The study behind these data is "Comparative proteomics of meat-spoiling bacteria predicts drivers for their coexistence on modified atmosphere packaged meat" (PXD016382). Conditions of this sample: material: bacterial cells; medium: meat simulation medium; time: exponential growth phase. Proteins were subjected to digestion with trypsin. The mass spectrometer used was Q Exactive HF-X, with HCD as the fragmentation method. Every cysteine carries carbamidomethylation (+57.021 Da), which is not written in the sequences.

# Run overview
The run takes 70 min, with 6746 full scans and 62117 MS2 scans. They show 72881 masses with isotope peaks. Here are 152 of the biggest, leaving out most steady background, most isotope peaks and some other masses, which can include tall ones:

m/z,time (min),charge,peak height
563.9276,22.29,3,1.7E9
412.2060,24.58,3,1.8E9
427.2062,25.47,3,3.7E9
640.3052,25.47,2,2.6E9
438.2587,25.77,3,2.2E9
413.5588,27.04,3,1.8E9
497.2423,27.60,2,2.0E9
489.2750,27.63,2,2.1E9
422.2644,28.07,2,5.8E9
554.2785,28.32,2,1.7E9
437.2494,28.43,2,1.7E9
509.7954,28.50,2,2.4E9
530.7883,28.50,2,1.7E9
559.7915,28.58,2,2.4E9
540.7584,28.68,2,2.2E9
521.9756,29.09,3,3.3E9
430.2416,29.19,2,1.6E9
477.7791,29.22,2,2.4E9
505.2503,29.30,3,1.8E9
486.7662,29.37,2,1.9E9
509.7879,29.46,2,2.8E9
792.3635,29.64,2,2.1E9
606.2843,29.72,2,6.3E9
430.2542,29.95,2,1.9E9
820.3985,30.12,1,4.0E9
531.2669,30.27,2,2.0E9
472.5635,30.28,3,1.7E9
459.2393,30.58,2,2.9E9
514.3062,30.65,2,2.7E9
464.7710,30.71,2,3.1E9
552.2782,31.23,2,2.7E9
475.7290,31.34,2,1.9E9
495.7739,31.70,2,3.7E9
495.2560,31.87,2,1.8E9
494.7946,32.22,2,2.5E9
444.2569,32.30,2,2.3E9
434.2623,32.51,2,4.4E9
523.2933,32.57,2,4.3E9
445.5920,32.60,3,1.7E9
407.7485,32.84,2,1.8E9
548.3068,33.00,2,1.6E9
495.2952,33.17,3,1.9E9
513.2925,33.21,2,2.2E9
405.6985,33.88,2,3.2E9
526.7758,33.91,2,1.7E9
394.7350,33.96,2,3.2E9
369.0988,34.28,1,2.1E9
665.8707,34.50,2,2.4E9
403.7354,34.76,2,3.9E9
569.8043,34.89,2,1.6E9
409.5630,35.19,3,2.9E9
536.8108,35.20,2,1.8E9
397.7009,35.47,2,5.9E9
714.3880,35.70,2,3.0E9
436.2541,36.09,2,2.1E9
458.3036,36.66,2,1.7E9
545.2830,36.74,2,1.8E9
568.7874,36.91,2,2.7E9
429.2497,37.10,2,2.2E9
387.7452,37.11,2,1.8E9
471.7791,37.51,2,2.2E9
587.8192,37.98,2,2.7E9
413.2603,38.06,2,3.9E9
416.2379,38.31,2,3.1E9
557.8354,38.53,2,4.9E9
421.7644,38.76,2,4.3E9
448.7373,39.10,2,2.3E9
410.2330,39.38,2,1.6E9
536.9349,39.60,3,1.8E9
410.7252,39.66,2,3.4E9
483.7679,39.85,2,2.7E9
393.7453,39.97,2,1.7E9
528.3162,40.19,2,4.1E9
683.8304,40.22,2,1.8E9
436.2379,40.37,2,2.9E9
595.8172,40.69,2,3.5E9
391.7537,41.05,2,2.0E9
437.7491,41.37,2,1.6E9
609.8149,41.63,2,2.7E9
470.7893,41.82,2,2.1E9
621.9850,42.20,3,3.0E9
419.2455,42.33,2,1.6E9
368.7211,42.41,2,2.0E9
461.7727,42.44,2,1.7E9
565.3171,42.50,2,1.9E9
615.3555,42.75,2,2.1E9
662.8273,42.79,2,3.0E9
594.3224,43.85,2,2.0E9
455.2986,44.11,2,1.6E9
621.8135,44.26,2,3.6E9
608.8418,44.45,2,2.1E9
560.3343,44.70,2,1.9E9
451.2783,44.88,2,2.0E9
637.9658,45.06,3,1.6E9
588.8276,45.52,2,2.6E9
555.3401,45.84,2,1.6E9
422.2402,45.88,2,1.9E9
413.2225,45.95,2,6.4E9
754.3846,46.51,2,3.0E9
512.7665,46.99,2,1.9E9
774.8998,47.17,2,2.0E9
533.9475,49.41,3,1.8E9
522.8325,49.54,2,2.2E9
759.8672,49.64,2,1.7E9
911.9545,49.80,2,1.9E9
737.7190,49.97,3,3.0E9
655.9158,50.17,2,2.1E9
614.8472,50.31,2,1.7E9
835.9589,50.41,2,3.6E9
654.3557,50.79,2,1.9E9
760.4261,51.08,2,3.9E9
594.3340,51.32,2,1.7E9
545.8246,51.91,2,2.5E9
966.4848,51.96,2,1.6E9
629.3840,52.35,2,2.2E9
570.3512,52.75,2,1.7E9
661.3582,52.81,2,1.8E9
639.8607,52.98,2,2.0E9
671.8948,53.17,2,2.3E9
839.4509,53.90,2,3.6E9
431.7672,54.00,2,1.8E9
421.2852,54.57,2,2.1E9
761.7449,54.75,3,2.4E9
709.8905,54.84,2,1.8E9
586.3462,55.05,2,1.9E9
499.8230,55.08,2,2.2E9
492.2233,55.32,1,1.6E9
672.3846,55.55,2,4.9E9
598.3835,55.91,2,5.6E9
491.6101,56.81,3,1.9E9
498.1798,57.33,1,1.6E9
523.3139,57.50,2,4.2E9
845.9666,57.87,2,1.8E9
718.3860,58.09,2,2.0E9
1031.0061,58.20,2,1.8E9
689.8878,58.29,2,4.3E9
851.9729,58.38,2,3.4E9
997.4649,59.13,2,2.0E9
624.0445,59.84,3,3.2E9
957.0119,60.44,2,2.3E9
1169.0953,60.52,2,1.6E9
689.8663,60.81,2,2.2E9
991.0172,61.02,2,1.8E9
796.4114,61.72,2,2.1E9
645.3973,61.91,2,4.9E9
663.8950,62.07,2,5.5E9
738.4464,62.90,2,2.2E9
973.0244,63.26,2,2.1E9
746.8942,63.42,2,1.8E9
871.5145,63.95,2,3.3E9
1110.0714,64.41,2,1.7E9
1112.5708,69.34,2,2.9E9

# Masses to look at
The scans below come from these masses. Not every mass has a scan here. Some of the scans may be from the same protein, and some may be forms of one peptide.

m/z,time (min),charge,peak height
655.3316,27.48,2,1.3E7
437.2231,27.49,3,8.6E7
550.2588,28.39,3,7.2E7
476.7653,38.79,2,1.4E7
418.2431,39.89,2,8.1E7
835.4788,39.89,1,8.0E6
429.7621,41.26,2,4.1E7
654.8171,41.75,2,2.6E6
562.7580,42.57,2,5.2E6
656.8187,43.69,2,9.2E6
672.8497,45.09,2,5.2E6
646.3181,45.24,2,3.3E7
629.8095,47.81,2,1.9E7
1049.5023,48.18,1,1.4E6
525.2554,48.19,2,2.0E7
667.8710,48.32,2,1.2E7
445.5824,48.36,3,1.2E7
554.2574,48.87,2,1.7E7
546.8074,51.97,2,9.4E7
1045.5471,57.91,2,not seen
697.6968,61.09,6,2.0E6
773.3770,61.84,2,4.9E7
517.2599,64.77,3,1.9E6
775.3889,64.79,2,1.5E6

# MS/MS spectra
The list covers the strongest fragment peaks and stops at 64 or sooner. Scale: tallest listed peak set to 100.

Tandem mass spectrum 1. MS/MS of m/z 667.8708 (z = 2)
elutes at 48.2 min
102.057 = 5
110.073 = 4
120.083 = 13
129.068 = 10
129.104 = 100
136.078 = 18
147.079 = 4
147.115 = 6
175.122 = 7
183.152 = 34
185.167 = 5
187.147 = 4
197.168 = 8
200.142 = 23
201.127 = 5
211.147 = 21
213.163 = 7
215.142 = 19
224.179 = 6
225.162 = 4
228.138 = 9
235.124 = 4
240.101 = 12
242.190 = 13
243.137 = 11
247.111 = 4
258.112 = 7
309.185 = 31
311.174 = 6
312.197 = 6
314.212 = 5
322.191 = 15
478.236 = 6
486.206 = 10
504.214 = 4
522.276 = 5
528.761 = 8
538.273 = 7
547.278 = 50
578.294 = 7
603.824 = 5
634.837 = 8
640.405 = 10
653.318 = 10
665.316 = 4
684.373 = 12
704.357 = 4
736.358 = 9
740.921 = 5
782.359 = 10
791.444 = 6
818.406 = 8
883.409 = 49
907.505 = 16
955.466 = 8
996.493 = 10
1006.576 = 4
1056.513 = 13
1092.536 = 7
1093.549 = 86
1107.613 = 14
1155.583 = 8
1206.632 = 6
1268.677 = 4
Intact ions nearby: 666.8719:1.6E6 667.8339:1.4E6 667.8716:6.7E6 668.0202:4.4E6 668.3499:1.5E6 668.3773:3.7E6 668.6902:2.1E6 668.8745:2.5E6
Peak identities: 1093.549 y9, 547.278 y9^2, 883.409 y7, 322.191 y2, 120.083 immonium F, 242.190 b2, 996.493 y8, 653.318 y5, 782.359 y6, 538.273 y9-H2O^2, 175.122 y1, 224.179 b2-H2O, 1206.632 y10, 312.197 internal PIT, 102.057 immonium E, 603.824 y10^2, 522.276 y4, 225.162 b2-NH3
ID: KLPITEMAEFR
Estimated confidence: firm
Other candidates: none in contention
From: Histidine phosphatase family protein (CKN69_00770, A0A2R7ZZ04)
Probable co-eluting peptide: EQYTIVIVTHNMQQAAR/3 at m/z 668.02, with 258.112 b2, 704.357 y6, 818.406 y7, 955.466 y8, 1056.513 y9, 1155.583 y10, 1268.677 y11

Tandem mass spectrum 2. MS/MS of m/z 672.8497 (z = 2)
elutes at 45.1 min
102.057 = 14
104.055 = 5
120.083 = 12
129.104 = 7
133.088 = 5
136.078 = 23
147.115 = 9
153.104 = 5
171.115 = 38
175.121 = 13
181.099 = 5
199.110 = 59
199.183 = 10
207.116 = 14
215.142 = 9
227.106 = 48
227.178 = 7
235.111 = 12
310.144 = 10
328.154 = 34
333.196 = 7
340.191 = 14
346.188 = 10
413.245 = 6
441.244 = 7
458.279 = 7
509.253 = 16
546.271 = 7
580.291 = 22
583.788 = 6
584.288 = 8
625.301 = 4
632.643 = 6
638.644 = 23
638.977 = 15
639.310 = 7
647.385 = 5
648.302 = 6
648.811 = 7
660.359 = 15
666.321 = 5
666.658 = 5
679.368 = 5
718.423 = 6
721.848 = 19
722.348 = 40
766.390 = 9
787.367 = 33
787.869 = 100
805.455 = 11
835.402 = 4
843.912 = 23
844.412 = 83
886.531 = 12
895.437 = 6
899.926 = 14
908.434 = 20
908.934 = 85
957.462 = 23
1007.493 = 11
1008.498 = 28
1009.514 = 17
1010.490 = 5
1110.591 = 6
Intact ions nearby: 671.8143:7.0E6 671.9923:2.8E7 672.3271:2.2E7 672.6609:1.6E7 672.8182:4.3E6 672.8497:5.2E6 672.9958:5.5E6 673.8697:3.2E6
Peak identities: 136.078 immonium Y, 207.116 a2, 120.083 immonium F, 235.111 b2, 805.455 y9, 147.115 y1, 129.104 y1-H2O, 1110.591 y12, 718.423 y8, 647.385 y7
ID: YATGFSAASALSAK
Estimated confidence: fair
Other candidates: none in contention
From: Oligopeptidase F (pepF, A0A5F0MEF8), if the peptide is right

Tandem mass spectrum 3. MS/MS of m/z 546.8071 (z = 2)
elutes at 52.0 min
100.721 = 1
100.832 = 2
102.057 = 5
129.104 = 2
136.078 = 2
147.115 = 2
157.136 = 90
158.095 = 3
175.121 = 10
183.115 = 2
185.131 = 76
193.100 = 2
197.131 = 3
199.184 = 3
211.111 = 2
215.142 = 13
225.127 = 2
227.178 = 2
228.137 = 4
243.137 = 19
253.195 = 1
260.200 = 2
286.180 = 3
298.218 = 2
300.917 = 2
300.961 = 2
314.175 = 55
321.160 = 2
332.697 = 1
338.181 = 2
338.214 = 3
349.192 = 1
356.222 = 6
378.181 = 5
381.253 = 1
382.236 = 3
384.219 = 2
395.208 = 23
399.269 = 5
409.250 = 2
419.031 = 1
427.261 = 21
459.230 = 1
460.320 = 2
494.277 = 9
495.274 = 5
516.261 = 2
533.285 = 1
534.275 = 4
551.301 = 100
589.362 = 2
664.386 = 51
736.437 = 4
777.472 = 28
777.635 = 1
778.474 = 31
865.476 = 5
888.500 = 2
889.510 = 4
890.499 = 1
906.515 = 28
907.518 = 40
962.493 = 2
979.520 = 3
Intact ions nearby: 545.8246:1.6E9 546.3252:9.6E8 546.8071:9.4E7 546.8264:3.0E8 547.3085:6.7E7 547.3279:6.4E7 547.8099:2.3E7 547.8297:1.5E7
Peak identities: 102.057 immonium E, 865.476 y7, 736.437 y6, 228.137 b2, 979.520 y8, 286.180 y5-H2O^2, 211.111 b2-NH3, 589.362 y5, 147.115 y1, 962.493 y8-NH3, 260.200 y2, 460.320 y4, 129.104 y1-H2O
ID: LNEFESLIK
Estimated confidence: good
Other candidates: none in contention
From: Oligopeptidase F (pepF, A0A5F0MEF8)
Probable co-eluting peptide: ALELIGVGYR/2 at m/z 545.82, with 175.121 y1, 185.131 b2, 314.175 b3, 395.208 y3, 427.261 b4, 494.277 y4, 551.301 y5, 664.386 y6, 777.472 y7, 906.515 y8

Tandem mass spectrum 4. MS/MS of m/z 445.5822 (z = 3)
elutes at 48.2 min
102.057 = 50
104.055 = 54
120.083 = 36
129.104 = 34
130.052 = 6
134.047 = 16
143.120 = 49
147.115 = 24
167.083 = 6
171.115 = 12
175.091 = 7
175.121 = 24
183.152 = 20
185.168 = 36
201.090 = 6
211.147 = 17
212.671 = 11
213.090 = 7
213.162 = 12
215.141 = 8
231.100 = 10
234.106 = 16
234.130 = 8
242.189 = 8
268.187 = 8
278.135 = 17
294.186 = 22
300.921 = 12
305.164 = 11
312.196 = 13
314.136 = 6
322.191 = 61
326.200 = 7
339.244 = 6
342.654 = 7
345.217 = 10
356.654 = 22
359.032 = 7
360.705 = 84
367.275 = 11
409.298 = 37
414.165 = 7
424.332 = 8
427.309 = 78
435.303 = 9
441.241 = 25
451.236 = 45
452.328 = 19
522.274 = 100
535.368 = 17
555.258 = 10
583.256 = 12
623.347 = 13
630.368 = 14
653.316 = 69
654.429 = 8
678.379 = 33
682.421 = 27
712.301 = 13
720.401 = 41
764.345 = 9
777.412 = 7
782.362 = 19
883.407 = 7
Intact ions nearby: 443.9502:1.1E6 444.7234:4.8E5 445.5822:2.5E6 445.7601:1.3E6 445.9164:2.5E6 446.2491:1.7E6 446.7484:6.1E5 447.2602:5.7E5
Same neutral mass as scan 1, at another charge and at about the same time. The peaks in common include that scan's b2, y1, y2, y4, y5, y6 and y7.
Peak identities: 522.274 y4, 653.316 y5, 322.191 y2, 104.055 immonium M, 102.057 immonium E, 451.236 y3, 120.083 immonium F, 682.421 b6, 441.241 internal PITE, 175.121 y1, 294.186 internal PIT-H2O, 452.328 b4, 782.362 y6, 535.368 b5-H2O, 312.196 internal PIT, 305.164 y2-NH3, 764.345 y6-H2O, 435.303 b4-NH3, 268.187 b5-H2O^2, 424.332 a4, 654.429 a6, 242.189 b2, 883.407 y7, 339.244 b3
ID: KLPITEMAEFR
Estimated confidence: firm
Other candidates: none in contention
From: Histidine phosphatase family protein (CKN69_00770, A0A2R7ZZ04)

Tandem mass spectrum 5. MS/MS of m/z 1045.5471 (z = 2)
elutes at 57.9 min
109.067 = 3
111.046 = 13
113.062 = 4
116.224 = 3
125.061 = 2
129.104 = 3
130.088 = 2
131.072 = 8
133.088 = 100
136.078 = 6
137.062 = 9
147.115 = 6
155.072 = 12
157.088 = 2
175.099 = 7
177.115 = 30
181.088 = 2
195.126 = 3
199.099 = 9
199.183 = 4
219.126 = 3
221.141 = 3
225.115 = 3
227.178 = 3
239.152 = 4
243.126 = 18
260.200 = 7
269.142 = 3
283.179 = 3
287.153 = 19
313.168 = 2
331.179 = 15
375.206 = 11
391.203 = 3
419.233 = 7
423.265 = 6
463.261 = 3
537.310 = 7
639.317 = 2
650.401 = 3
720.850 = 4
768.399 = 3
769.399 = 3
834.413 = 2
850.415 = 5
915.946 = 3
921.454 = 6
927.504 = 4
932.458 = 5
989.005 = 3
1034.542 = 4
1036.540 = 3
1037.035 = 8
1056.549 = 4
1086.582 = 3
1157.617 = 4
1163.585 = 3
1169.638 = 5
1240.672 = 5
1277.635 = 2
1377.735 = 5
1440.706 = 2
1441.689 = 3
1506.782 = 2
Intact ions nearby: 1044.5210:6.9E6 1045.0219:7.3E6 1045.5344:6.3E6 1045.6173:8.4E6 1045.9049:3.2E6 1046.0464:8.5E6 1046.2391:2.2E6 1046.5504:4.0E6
Peak identities: 1037.035 parent-NH3^2, 260.200 y2, 537.310 y4, 136.078 immonium Y, 147.115 y1, 423.265 y3, 921.454 b8, 1377.735 y11, 932.458 y15^2, 1240.672 y10, 1169.638 y9, 850.415 b7, 720.850 b12^2, 1034.542 b9, 927.504 y7, 199.183 a2, 1056.549 y8, 129.104 y1-H2O, 227.178 b2, 915.946 b15^2, 1163.585 b10, 391.203 internal NYL, 650.401 y5, 1036.540 parent-H2O^2, 989.005 y16^2, 1506.782 y12, 1440.706 b12, 639.317 b11^2, 130.088 y1-NH3, 1277.635 b11, 834.413 b14^2
ID: ILNNEEHALENYLNYLK
Estimated confidence: firm
Other candidates: none in contention
From: Oligopeptidase F (pepF, A0A5F0MEF8)

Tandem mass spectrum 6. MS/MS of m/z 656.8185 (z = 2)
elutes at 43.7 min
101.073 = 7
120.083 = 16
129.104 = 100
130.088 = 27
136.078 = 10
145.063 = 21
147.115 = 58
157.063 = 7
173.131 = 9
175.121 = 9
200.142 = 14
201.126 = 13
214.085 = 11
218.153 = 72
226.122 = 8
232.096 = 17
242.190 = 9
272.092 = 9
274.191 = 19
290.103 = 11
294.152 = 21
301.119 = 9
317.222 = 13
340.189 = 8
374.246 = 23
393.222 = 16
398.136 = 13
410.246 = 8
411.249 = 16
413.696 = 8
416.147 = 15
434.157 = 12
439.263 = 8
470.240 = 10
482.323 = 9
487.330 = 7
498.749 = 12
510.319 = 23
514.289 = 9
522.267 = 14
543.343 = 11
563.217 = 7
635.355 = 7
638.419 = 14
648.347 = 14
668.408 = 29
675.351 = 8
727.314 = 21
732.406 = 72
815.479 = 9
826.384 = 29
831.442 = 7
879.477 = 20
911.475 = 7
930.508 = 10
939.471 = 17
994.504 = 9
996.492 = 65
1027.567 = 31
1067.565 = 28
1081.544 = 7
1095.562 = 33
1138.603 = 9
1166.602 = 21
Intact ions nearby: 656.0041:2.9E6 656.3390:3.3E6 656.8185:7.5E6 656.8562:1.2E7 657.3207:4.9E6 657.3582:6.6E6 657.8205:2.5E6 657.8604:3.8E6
Peak identities: 129.104 y1-H2O, 732.406 y6, 147.115 y1, 668.408 y6-CH4SO, 130.088 y1-NH3, 294.152 y2, 145.063 b2, 879.477 y7, 232.096 b3, 120.083 immonium F, 393.222 y3, 416.147 b5-H2O, 522.267 y4, 434.157 b5, 290.103 internal SSD, 214.085 b3-H2O, 930.508 y8-CH4SO, 301.119 b4-H2O, 994.504 y8, 815.479 y7-CH4SO, 272.092 internal SSD-H2O, 340.189 internal PIE, 439.263 internal PIEV, 563.217 b6-H2O, 1081.544 y9, 635.355 y5
ID: SGSSDFPIEVM[Oxidation]K
Estimated confidence: firm
Other candidates: none in contention
From: Oligopeptidase F (pepF, A0A5F0MEF8)
Probable co-eluting peptide: RDYYEVLGVAK/2 at m/z 656.86, with 218.153 y2, 317.222 y3, 374.246 y4, 487.330 y5, 727.314 b5, 826.384 b6, 939.471 b7, 996.492 b8, 1095.562 b9, 1166.602 b10

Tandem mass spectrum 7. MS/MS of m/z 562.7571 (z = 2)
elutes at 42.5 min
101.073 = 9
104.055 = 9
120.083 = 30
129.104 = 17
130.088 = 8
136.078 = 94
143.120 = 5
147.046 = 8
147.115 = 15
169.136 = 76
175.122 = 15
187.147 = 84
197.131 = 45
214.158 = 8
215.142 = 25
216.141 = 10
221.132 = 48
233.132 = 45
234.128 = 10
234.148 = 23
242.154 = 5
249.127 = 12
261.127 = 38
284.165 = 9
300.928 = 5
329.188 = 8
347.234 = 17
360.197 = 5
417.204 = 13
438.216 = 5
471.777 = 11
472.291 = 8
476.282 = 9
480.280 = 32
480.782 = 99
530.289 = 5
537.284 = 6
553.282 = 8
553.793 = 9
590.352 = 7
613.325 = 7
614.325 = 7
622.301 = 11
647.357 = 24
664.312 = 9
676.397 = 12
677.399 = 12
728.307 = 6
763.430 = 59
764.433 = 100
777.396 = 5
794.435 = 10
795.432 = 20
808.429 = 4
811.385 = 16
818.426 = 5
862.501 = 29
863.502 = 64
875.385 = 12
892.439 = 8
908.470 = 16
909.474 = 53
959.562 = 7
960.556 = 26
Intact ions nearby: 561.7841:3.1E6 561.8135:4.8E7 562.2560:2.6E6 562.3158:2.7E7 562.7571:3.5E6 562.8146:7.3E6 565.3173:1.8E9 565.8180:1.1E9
Peak identities: none made
ID: unknown

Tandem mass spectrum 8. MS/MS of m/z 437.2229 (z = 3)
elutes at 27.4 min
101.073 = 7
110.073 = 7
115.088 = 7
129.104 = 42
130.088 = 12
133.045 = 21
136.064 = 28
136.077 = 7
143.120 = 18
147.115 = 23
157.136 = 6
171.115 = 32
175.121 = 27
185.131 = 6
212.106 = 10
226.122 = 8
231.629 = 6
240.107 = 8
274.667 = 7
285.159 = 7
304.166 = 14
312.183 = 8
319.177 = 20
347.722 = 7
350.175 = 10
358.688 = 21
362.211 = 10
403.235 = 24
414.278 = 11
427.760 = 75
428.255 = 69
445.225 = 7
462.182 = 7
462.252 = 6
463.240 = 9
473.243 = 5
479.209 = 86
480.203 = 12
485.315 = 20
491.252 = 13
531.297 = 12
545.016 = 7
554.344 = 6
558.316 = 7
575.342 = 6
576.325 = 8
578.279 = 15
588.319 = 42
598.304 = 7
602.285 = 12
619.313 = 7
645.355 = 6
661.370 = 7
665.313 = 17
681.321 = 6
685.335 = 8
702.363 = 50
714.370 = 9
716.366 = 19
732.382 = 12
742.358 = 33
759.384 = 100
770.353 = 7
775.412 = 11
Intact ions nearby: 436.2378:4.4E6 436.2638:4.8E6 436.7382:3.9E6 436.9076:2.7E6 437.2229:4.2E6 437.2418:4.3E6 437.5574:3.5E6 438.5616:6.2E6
Peak identities: 479.209 y4, 175.121 y1, 133.045 immonium C(cam), 319.177 y3, 485.315 b5, 665.313 y6, 578.279 y5, 732.382 b7, 414.278 b4, 714.370 b7-H2O, 240.107 y4^2, 462.182 y4-NH3
ID: KTALACSVCGSR
Estimated confidence: firm
Other candidates: none in contention
From: Large ribosomal subunit protein bL33 (rpmG, A0A4R9CKV3)

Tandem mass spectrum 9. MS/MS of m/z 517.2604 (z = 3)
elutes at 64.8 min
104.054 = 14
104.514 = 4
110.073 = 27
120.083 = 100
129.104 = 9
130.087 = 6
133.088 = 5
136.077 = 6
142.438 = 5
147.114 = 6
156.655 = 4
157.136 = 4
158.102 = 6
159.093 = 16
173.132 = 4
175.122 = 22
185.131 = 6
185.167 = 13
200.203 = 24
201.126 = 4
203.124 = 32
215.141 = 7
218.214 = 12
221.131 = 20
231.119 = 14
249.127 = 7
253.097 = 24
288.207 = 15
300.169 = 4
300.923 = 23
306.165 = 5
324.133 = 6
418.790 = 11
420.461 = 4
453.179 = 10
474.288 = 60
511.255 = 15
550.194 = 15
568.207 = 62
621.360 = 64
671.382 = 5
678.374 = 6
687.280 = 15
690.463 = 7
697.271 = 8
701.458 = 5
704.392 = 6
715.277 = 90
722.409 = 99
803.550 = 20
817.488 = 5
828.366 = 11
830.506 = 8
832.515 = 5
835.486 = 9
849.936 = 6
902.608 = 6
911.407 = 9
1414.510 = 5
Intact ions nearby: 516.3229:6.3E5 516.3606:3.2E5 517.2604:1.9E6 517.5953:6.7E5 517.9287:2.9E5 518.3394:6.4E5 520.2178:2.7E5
Peak identities: 120.083 immonium F, 722.409 y5, 715.277 b6, 621.360 y4, 568.207 b5, 474.288 y3, 110.073 immonium H, 253.097 b2, 175.122 y1, 221.131 internal TF-CO, 159.093 immonium W, 550.194 b5-H2O, 511.255 parent-H2O^3, 288.207 y2, 687.280 a6, 828.366 b7, 453.179 b4, 835.486 y6, 911.407 b8-H2O, 697.271 b6-H2O, 249.127 internal TF, 215.141 internal LT, 324.133 b3, 704.392 y5-H2O, 817.488 y6-H2O
ID: HDAEDFLTFWLR
Estimated confidence: firm
Other candidates: none in contention
From: Histidine phosphatase family protein (CKN69_00770, A0A2R7ZZ04)

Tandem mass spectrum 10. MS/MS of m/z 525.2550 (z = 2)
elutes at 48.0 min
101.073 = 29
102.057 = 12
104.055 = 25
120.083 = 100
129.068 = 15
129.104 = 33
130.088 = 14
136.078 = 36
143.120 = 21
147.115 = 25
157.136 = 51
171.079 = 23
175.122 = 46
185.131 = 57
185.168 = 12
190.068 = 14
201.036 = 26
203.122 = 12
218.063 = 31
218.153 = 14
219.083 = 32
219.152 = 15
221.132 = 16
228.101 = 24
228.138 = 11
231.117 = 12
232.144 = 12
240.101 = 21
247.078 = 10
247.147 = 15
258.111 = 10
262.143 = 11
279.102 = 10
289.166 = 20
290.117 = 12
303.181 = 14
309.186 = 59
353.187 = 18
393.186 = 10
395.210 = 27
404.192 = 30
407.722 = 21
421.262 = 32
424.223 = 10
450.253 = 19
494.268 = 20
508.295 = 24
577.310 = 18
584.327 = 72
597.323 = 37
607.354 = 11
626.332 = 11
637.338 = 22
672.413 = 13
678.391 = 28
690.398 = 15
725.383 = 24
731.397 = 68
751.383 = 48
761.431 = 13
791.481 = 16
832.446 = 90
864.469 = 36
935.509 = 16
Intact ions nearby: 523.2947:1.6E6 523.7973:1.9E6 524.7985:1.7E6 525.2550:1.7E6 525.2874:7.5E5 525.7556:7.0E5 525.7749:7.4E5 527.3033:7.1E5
Peak identities: 120.083 immonium F, 832.446 y6, 584.327 y4, 731.397 y5, 175.122 y1, 136.078 immonium Y, 421.262 y3, 218.063 b2, 407.722 y6-H2O^2, 190.068 a2
ID: GCTFYFVR
Estimated confidence: firm
Other candidates: none in contention
From: Histidine phosphatase family protein (CKN69_00770, A0A2R7ZZ04)
Probable co-eluting peptide: LALNELYGR/2 at m/z 524.80, with 185.131 b2, 232.144 y2, 395.210 y3, 508.295 y4, 637.338 y5, 751.383 y6, 864.469 y7, 935.509 y8

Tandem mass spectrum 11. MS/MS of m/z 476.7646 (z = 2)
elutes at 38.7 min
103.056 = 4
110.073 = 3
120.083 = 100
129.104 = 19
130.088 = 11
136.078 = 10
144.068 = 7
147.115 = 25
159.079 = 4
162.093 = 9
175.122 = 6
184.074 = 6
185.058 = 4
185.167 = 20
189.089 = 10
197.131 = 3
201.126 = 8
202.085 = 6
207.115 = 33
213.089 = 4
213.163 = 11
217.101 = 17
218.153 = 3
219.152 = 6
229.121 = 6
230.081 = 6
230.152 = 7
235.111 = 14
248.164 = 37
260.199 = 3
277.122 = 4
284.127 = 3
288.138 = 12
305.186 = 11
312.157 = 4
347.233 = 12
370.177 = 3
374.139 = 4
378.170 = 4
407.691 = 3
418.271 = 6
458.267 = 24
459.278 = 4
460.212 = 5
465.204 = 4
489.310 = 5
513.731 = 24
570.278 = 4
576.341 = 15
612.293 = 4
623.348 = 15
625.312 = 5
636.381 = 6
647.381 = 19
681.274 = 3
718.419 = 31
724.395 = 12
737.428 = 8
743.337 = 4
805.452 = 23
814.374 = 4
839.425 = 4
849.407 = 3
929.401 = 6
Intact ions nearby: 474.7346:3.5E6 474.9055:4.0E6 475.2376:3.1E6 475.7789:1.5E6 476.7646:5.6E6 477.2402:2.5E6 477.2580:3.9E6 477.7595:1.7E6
Peak identities: 120.083 immonium F, 207.115 a2, 718.419 y8, 147.115 y1, 805.452 y9, 129.104 y1-H2O, 647.381 y7, 217.101 b2-H2O, 576.341 y6, 235.111 b2, 288.138 b3-H2O, 130.088 y1-NH3, 305.186 y3, 201.126 y2-NH3, 418.271 y4, 489.310 y5, 159.079 internal SA, 218.153 y2
ID: FSAASALSAK
Estimated confidence: firm
Other candidates: none in contention
From: Oligopeptidase F (pepF, A0A5F0MEF8)

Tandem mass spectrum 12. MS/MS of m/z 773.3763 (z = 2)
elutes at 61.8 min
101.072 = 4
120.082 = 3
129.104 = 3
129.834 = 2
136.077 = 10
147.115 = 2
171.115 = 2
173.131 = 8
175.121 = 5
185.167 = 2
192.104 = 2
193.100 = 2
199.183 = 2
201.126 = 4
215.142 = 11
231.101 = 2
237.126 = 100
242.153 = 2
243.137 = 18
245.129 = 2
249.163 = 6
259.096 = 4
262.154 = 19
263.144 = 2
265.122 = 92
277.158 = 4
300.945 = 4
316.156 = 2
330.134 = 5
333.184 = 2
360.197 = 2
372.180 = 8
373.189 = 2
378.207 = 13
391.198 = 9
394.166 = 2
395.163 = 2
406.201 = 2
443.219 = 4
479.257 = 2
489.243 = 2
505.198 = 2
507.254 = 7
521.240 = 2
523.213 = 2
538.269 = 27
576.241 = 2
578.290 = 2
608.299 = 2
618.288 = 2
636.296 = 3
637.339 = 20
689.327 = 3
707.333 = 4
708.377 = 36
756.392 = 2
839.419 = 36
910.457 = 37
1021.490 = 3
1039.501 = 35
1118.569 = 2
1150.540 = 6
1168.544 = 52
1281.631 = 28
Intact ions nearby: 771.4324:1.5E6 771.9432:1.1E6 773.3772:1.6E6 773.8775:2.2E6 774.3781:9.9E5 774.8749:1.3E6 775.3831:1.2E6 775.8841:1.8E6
Peak identities: 237.126 a2, 265.122 b2, 1168.544 y10, 910.457 y8, 708.377 y6, 839.419 y7, 1039.501 y9, 1281.631 y11, 538.269 y4, 637.339 y5, 262.154 y2, 243.137 internal IE, 378.207 b3, 215.142 internal IE-CO, 136.077 immonium Y, 391.198 y3, 372.180 internal IEE, 507.254 b4, 249.163 internal YI-CO, 1150.540 y10-H2O, 330.134 internal EEA, 175.121 y1, 443.219 internal IEEA, 707.333 b6, 259.096 internal EE, 277.158 internal YI, 120.082 immonium F, 1021.490 y9-H2O, 689.327 b6-H2O, 636.296 b5, 406.201 internal YIE, 479.257 a4, 489.243 b4-H2O, 521.240 y4-NH3, 373.189 y3-H2O, 245.129 y2-NH3, 171.115 internal AV, 360.197 b3-H2O, 231.101 internal EE-CO, 618.288 b5-H2O, 608.299 a5
ID: TYIEEAMAVFESR
Estimated confidence: firm
Other candidates: none in contention
From: Oligopeptidase F (pepF, A0A5F0MEF8)

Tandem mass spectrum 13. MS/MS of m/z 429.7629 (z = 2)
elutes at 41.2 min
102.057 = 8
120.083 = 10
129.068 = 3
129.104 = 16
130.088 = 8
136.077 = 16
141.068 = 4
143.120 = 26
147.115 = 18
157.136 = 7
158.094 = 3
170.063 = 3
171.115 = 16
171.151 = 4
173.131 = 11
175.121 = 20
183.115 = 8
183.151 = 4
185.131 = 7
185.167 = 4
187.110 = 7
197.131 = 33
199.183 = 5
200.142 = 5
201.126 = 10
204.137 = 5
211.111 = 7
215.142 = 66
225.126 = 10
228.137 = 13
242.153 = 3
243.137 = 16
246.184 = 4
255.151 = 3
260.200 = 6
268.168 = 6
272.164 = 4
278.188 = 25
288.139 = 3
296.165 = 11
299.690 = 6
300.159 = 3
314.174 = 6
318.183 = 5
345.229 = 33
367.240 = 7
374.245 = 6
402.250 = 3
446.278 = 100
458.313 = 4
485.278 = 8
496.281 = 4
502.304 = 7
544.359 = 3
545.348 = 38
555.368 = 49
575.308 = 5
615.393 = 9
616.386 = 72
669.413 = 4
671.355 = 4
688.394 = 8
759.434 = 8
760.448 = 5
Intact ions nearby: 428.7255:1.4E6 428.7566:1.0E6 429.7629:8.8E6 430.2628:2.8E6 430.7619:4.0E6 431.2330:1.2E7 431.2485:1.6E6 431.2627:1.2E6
Peak identities: 446.278 y4, 616.386 y6, 215.142 a2, 545.348 y5, 345.229 y3, 143.120 internal AV-CO, 175.121 y1, 243.137 b2, 171.115 internal AV, 173.131 internal VT-CO, 296.165 b3-H2O, 201.126 internal VT, 225.126 b2-H2O, 183.115 internal VT-H2O, 102.057 a1, 185.131 internal LA, 157.136 internal LA-CO, 299.690 y6-H2O^2, 314.174 b3, 496.281 b5-H2O, 272.164 internal AVT, 158.094 y1-NH3
ID: ELAVTGLR
Estimated confidence: firm
Other candidates: none in contention
From: CDP-diacylglycerol--glycerol-3-phosphate 3-phosphatidyltransferase (pgsA, A0AAW8R8I1)

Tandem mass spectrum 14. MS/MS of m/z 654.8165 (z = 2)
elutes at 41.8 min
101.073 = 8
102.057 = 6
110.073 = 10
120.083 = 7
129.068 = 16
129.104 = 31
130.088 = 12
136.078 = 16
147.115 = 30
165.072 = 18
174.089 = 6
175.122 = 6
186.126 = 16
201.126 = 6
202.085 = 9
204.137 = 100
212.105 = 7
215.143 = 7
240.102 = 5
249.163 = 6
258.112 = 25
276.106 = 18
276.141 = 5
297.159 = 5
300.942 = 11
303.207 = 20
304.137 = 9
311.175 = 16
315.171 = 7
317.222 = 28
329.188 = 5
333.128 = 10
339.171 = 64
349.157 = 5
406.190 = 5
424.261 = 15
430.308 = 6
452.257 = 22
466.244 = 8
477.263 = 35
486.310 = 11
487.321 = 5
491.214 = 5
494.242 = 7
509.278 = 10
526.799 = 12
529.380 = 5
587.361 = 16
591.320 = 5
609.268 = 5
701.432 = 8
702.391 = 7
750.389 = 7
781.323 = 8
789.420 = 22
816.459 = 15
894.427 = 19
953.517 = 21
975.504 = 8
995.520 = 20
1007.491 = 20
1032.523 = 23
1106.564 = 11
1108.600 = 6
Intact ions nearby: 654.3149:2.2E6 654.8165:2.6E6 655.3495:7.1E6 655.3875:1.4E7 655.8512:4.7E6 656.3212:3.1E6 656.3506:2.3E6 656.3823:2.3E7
Peak identities: 1032.523 y9, 789.420 y7, 276.106 b2, 587.361 y5, 486.310 y4, 333.128 b3, 101.073 immonium Q, 975.504 y8, 702.391 y6, 212.105 b2-CH4SO, 175.122 y1
ID: M[Oxidation]QGWSDTPLTR as its M+1 isotope
Estimated confidence: good
Other candidates: none in contention
From: Histidine phosphatase family protein (CKN69_00770, A0A2R7ZZ04)

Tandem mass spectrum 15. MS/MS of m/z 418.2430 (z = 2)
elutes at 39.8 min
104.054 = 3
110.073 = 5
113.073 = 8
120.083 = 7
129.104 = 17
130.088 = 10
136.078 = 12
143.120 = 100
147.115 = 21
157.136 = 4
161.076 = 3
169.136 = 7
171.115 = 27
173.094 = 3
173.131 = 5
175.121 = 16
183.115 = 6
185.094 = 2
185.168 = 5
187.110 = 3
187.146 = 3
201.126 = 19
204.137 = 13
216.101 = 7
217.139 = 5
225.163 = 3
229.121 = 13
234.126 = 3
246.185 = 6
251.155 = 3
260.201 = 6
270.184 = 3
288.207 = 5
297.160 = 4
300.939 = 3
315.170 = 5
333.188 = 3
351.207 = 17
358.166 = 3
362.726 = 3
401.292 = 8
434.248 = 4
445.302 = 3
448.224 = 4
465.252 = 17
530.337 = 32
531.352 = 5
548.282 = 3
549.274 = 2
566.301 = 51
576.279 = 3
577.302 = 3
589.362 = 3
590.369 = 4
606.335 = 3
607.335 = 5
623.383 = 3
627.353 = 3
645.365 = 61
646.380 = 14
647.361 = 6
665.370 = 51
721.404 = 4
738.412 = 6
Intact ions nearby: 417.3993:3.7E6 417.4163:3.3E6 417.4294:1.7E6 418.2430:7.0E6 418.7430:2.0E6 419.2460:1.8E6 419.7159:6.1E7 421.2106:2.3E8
Peak identities: 143.120 a2, 566.301 y5, 665.370 y6, 171.115 b2, 147.115 y1, 201.126 internal VT, 465.252 y4, 129.104 y1-H2O, 351.207 y3, 204.137 y2, 130.088 y1-NH3, 120.083 immonium F, 216.101 internal TN, 183.115 internal VT-H2O, 647.361 y6-H2O, 315.170 internal VTN, 173.131 internal VT-CO, 448.224 y4-NH3, 297.160 internal VTN-H2O, 270.184 b3, 333.188 y6^2, 187.110 y2-NH3, 549.274 y5-NH3
ID: GLVTNFGK
Estimated confidence: good
Other candidates: none in contention
From: CDP-diacylglycerol--glycerol-3-phosphate 3-phosphatidyltransferase (pgsA, A0AAW8R8I1)

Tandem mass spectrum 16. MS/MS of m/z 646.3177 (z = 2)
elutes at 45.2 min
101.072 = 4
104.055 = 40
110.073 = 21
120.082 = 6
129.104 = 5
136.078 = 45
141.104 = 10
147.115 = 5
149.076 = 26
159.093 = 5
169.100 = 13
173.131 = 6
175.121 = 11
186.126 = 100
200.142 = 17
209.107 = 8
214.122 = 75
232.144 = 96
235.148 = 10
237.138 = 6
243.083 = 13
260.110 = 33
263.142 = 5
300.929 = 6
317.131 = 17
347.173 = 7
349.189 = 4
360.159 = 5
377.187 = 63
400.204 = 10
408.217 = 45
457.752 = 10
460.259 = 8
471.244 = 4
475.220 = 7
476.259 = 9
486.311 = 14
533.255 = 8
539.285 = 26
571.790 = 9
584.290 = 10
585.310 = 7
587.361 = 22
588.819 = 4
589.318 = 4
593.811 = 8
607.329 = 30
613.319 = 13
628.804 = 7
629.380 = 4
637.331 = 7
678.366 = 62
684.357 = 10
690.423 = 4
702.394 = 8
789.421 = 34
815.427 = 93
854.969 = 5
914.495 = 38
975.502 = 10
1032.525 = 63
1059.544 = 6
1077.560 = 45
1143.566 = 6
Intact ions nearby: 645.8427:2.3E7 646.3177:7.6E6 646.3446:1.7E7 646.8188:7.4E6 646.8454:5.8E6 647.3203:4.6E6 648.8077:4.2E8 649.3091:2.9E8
Peak identities: 1032.525 y9, 104.055 immonium M, 789.421 y7, 260.110 b2, 587.361 y5, 317.131 b3, 486.311 y4, 243.083 b2-NH3, 175.121 y1, 975.502 y8, 571.790 y10-H2O^2, 702.394 y6, 1143.566 y10-NH3, 159.093 immonium W, 101.072 immonium Q
ID: MQGWSDTPLTR
Estimated confidence: firm
Other candidates: none in contention
From: Histidine phosphatase family protein (CKN69_00770, A0A2R7ZZ04)
Probable co-eluting peptide: NVYVHAFLDGR/2 at m/z 645.84, with 214.122 b2, 232.144 y2, 347.173 y3, 377.187 b3, 460.259 y4, 476.259 b4, 607.329 y5, 613.319 b5, 678.366 y6, 684.357 b6, 815.427 y7, 914.495 y8, 1059.544 b9, 1077.560 y9

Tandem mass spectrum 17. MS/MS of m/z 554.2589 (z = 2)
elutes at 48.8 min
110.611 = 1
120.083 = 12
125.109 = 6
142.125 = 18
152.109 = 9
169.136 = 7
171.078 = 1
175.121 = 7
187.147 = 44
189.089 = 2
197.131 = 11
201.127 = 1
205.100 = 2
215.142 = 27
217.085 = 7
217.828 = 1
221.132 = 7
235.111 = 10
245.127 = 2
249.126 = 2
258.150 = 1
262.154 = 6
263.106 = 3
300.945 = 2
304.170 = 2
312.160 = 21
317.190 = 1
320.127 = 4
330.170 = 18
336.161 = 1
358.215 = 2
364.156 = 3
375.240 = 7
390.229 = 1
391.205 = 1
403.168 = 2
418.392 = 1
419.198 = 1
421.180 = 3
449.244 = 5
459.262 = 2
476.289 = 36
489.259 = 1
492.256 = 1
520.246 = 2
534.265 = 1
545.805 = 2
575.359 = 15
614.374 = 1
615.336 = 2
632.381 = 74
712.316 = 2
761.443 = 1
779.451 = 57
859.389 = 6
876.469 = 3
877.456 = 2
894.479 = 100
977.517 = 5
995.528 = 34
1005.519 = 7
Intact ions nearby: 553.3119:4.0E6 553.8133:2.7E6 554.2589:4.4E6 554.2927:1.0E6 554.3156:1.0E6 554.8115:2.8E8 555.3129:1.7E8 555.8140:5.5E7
Peak identities: 120.083 immonium F, 221.132 a2, 175.121 y1, 859.389 y6, 421.180 y6-H2O^2, 712.316 y5, 249.126 b2
ID: TFFNEYMR
Estimated confidence: good
Other candidates: none in contention
From: Histidine phosphatase family protein (CKN69_00770, A0A2R7ZZ04)

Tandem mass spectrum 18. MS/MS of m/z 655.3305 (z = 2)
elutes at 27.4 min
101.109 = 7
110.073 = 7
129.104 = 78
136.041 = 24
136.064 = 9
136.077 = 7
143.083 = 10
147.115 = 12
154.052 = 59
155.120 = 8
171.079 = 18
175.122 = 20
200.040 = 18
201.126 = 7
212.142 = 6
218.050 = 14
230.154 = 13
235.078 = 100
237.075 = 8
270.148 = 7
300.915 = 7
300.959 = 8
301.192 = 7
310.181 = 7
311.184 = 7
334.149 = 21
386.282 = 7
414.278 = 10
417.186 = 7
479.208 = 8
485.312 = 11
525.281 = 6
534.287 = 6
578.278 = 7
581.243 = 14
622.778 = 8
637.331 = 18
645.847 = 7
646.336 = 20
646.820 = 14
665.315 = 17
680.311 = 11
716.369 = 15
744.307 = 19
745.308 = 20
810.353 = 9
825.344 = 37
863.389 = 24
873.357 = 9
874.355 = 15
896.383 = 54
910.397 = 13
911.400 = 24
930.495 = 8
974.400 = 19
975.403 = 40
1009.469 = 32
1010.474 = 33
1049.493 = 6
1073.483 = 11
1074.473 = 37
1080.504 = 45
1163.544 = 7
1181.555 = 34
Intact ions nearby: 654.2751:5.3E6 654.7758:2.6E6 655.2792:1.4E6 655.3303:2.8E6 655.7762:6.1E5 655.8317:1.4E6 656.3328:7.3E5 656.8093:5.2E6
Same neutral mass as scan 8, in a different charge state and at about the same time. The peaks in common include that scan's b4, b5, y1, y4, y5 and y6.
Peak identities: 896.383 y8, 1080.504 y10, 825.344 y7, 1181.555 y11, 1010.474 y9 M+1, 1009.469 y9, 175.122 y1, 665.315 y6, 646.820 parent-NH3^2, 230.154 b2, 485.312 b5, 414.278 b4, 479.208 y4, 386.282 a4, 101.109 a1, 1163.544 y11-H2O, 578.278 y5, 301.192 b3, 212.142 b2-H2O
ID: KTALACSVCGSR
Estimated confidence: firm
Other candidates: none in contention
From: Large ribosomal subunit protein bL33 (rpmG, A0A4R9CKV3)
Probable co-eluting peptide: SM[Oxidation]VTEYGM[Oxidation]SDR/2 at m/z 654.28, with 235.078 b2, 334.149 b3, 581.243 y5, 744.307 y6, 873.357 y7, 974.400 y8

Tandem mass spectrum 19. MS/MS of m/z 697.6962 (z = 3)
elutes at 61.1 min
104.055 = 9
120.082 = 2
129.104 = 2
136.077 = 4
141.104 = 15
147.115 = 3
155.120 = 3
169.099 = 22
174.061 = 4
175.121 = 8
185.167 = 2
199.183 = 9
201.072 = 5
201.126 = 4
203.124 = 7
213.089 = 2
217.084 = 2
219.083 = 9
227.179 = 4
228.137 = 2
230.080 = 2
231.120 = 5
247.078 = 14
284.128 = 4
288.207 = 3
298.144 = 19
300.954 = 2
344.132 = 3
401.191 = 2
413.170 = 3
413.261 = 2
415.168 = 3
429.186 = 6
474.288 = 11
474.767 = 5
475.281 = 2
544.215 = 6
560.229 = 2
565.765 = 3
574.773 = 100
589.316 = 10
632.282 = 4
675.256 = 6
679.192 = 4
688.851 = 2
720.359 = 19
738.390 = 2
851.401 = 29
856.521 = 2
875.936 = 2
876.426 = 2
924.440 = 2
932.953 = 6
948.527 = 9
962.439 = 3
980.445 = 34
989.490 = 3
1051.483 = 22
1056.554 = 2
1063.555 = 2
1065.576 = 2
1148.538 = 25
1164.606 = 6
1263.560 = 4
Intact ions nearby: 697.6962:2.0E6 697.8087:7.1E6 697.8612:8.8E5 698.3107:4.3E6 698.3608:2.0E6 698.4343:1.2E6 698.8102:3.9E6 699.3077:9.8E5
Peak identities: 851.401 b7, 199.183 a2, 932.953 y15^2, 227.179 b2, 136.077 immonium Y, 147.115 y1, 989.490 y16^2, 924.440 y15-NH3^2, 129.104 y1-H2O, 1056.554 y8, 875.936 y14^2
ID: ILNN[Deamidated]EEHALENYLNYLK
Estimated confidence: tentative
Other candidates: ILN[Deamidated]NEEHALENYLNYLK (speculative)
The peaks do not settle the modification site.
From: Oligopeptidase F (pepF, A0A5F0MEF8), if the peptide is right

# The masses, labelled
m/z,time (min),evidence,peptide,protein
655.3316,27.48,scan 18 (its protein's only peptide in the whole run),KTALACSVCGSR,rpmG (rests on one peptide)
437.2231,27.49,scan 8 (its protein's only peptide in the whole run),KTALACSVCGSR,rpmG (rests on one peptide)
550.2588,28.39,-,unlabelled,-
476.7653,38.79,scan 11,FSAASALSAK,pepF
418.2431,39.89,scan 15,GLVTNFGK,pgsA
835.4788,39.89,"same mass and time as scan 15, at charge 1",GLVTNFGK,pgsA
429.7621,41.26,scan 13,ELAVTGLR,pgsA
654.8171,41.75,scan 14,M[Oxidation]QGWSDTPLTR as its M+1 isotope,Histidine phosphatase family protein (A0A2R7ZZ04)
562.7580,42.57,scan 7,unlabelled,-
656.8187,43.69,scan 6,SGSSDFPIEVM[Oxidation]K,pepF
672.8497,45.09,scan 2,YATGFSAASALSAK (uncertain),"pepF, if the peptide is right"
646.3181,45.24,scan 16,MQGWSDTPLTR,Histidine phosphatase family protein (A0A2R7ZZ04)
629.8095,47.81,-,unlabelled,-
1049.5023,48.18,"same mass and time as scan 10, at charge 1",GCTFYFVR,Histidine phosphatase family protein (A0A2R7ZZ04)
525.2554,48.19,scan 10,GCTFYFVR,Histidine phosphatase family protein (A0A2R7ZZ04)
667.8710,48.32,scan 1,KLPITEMAEFR,Histidine phosphatase family protein (A0A2R7ZZ04)
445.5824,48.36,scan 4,KLPITEMAEFR,Histidine phosphatase family protein (A0A2R7ZZ04)
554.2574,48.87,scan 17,TFFNEYMR,Histidine phosphatase family protein (A0A2R7ZZ04)
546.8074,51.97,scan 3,LNEFESLIK,pepF
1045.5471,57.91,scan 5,ILNNEEHALENYLNYLK,pepF
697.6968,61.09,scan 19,ILNN[Deamidated]EEHALENYLNYLK (only a guess),"pepF, if the peptide is right"
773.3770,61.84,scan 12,TYIEEAMAVFESR,pepF
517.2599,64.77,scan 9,HDAEDFLTFWLR,Histidine phosphatase family protein (A0A2R7ZZ04)
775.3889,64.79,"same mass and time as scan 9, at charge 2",HDAEDFLTFWLR,Histidine phosphatase family protein (A0A2R7ZZ04)

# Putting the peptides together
- Scans 1, 4, 9, 10, 14, 16 and 17: 5 peptides of Histidine phosphatase family protein (CKN69_00770, A0A2R7ZZ04). These scans cover residues 4-11, 15-33, 78-88 and 139-150 of its 222 residues.
- Scans 3, 5, 6, 11 and 12: 5 peptides of Oligopeptidase F (pepF, A0A5F0MEF8). These scans cover residues 532-570 and 580-601 of its 602 residues. Scans 2 and 19 may belong here too.
- Scans 13 and 15: 2 peptides of CDP-diacylglycerol--glycerol-3-phosphate 3-phosphatidyltransferase (pgsA, A0AAW8R8I1). These scans cover residues 67-74 and 110-117 of its 192 residues.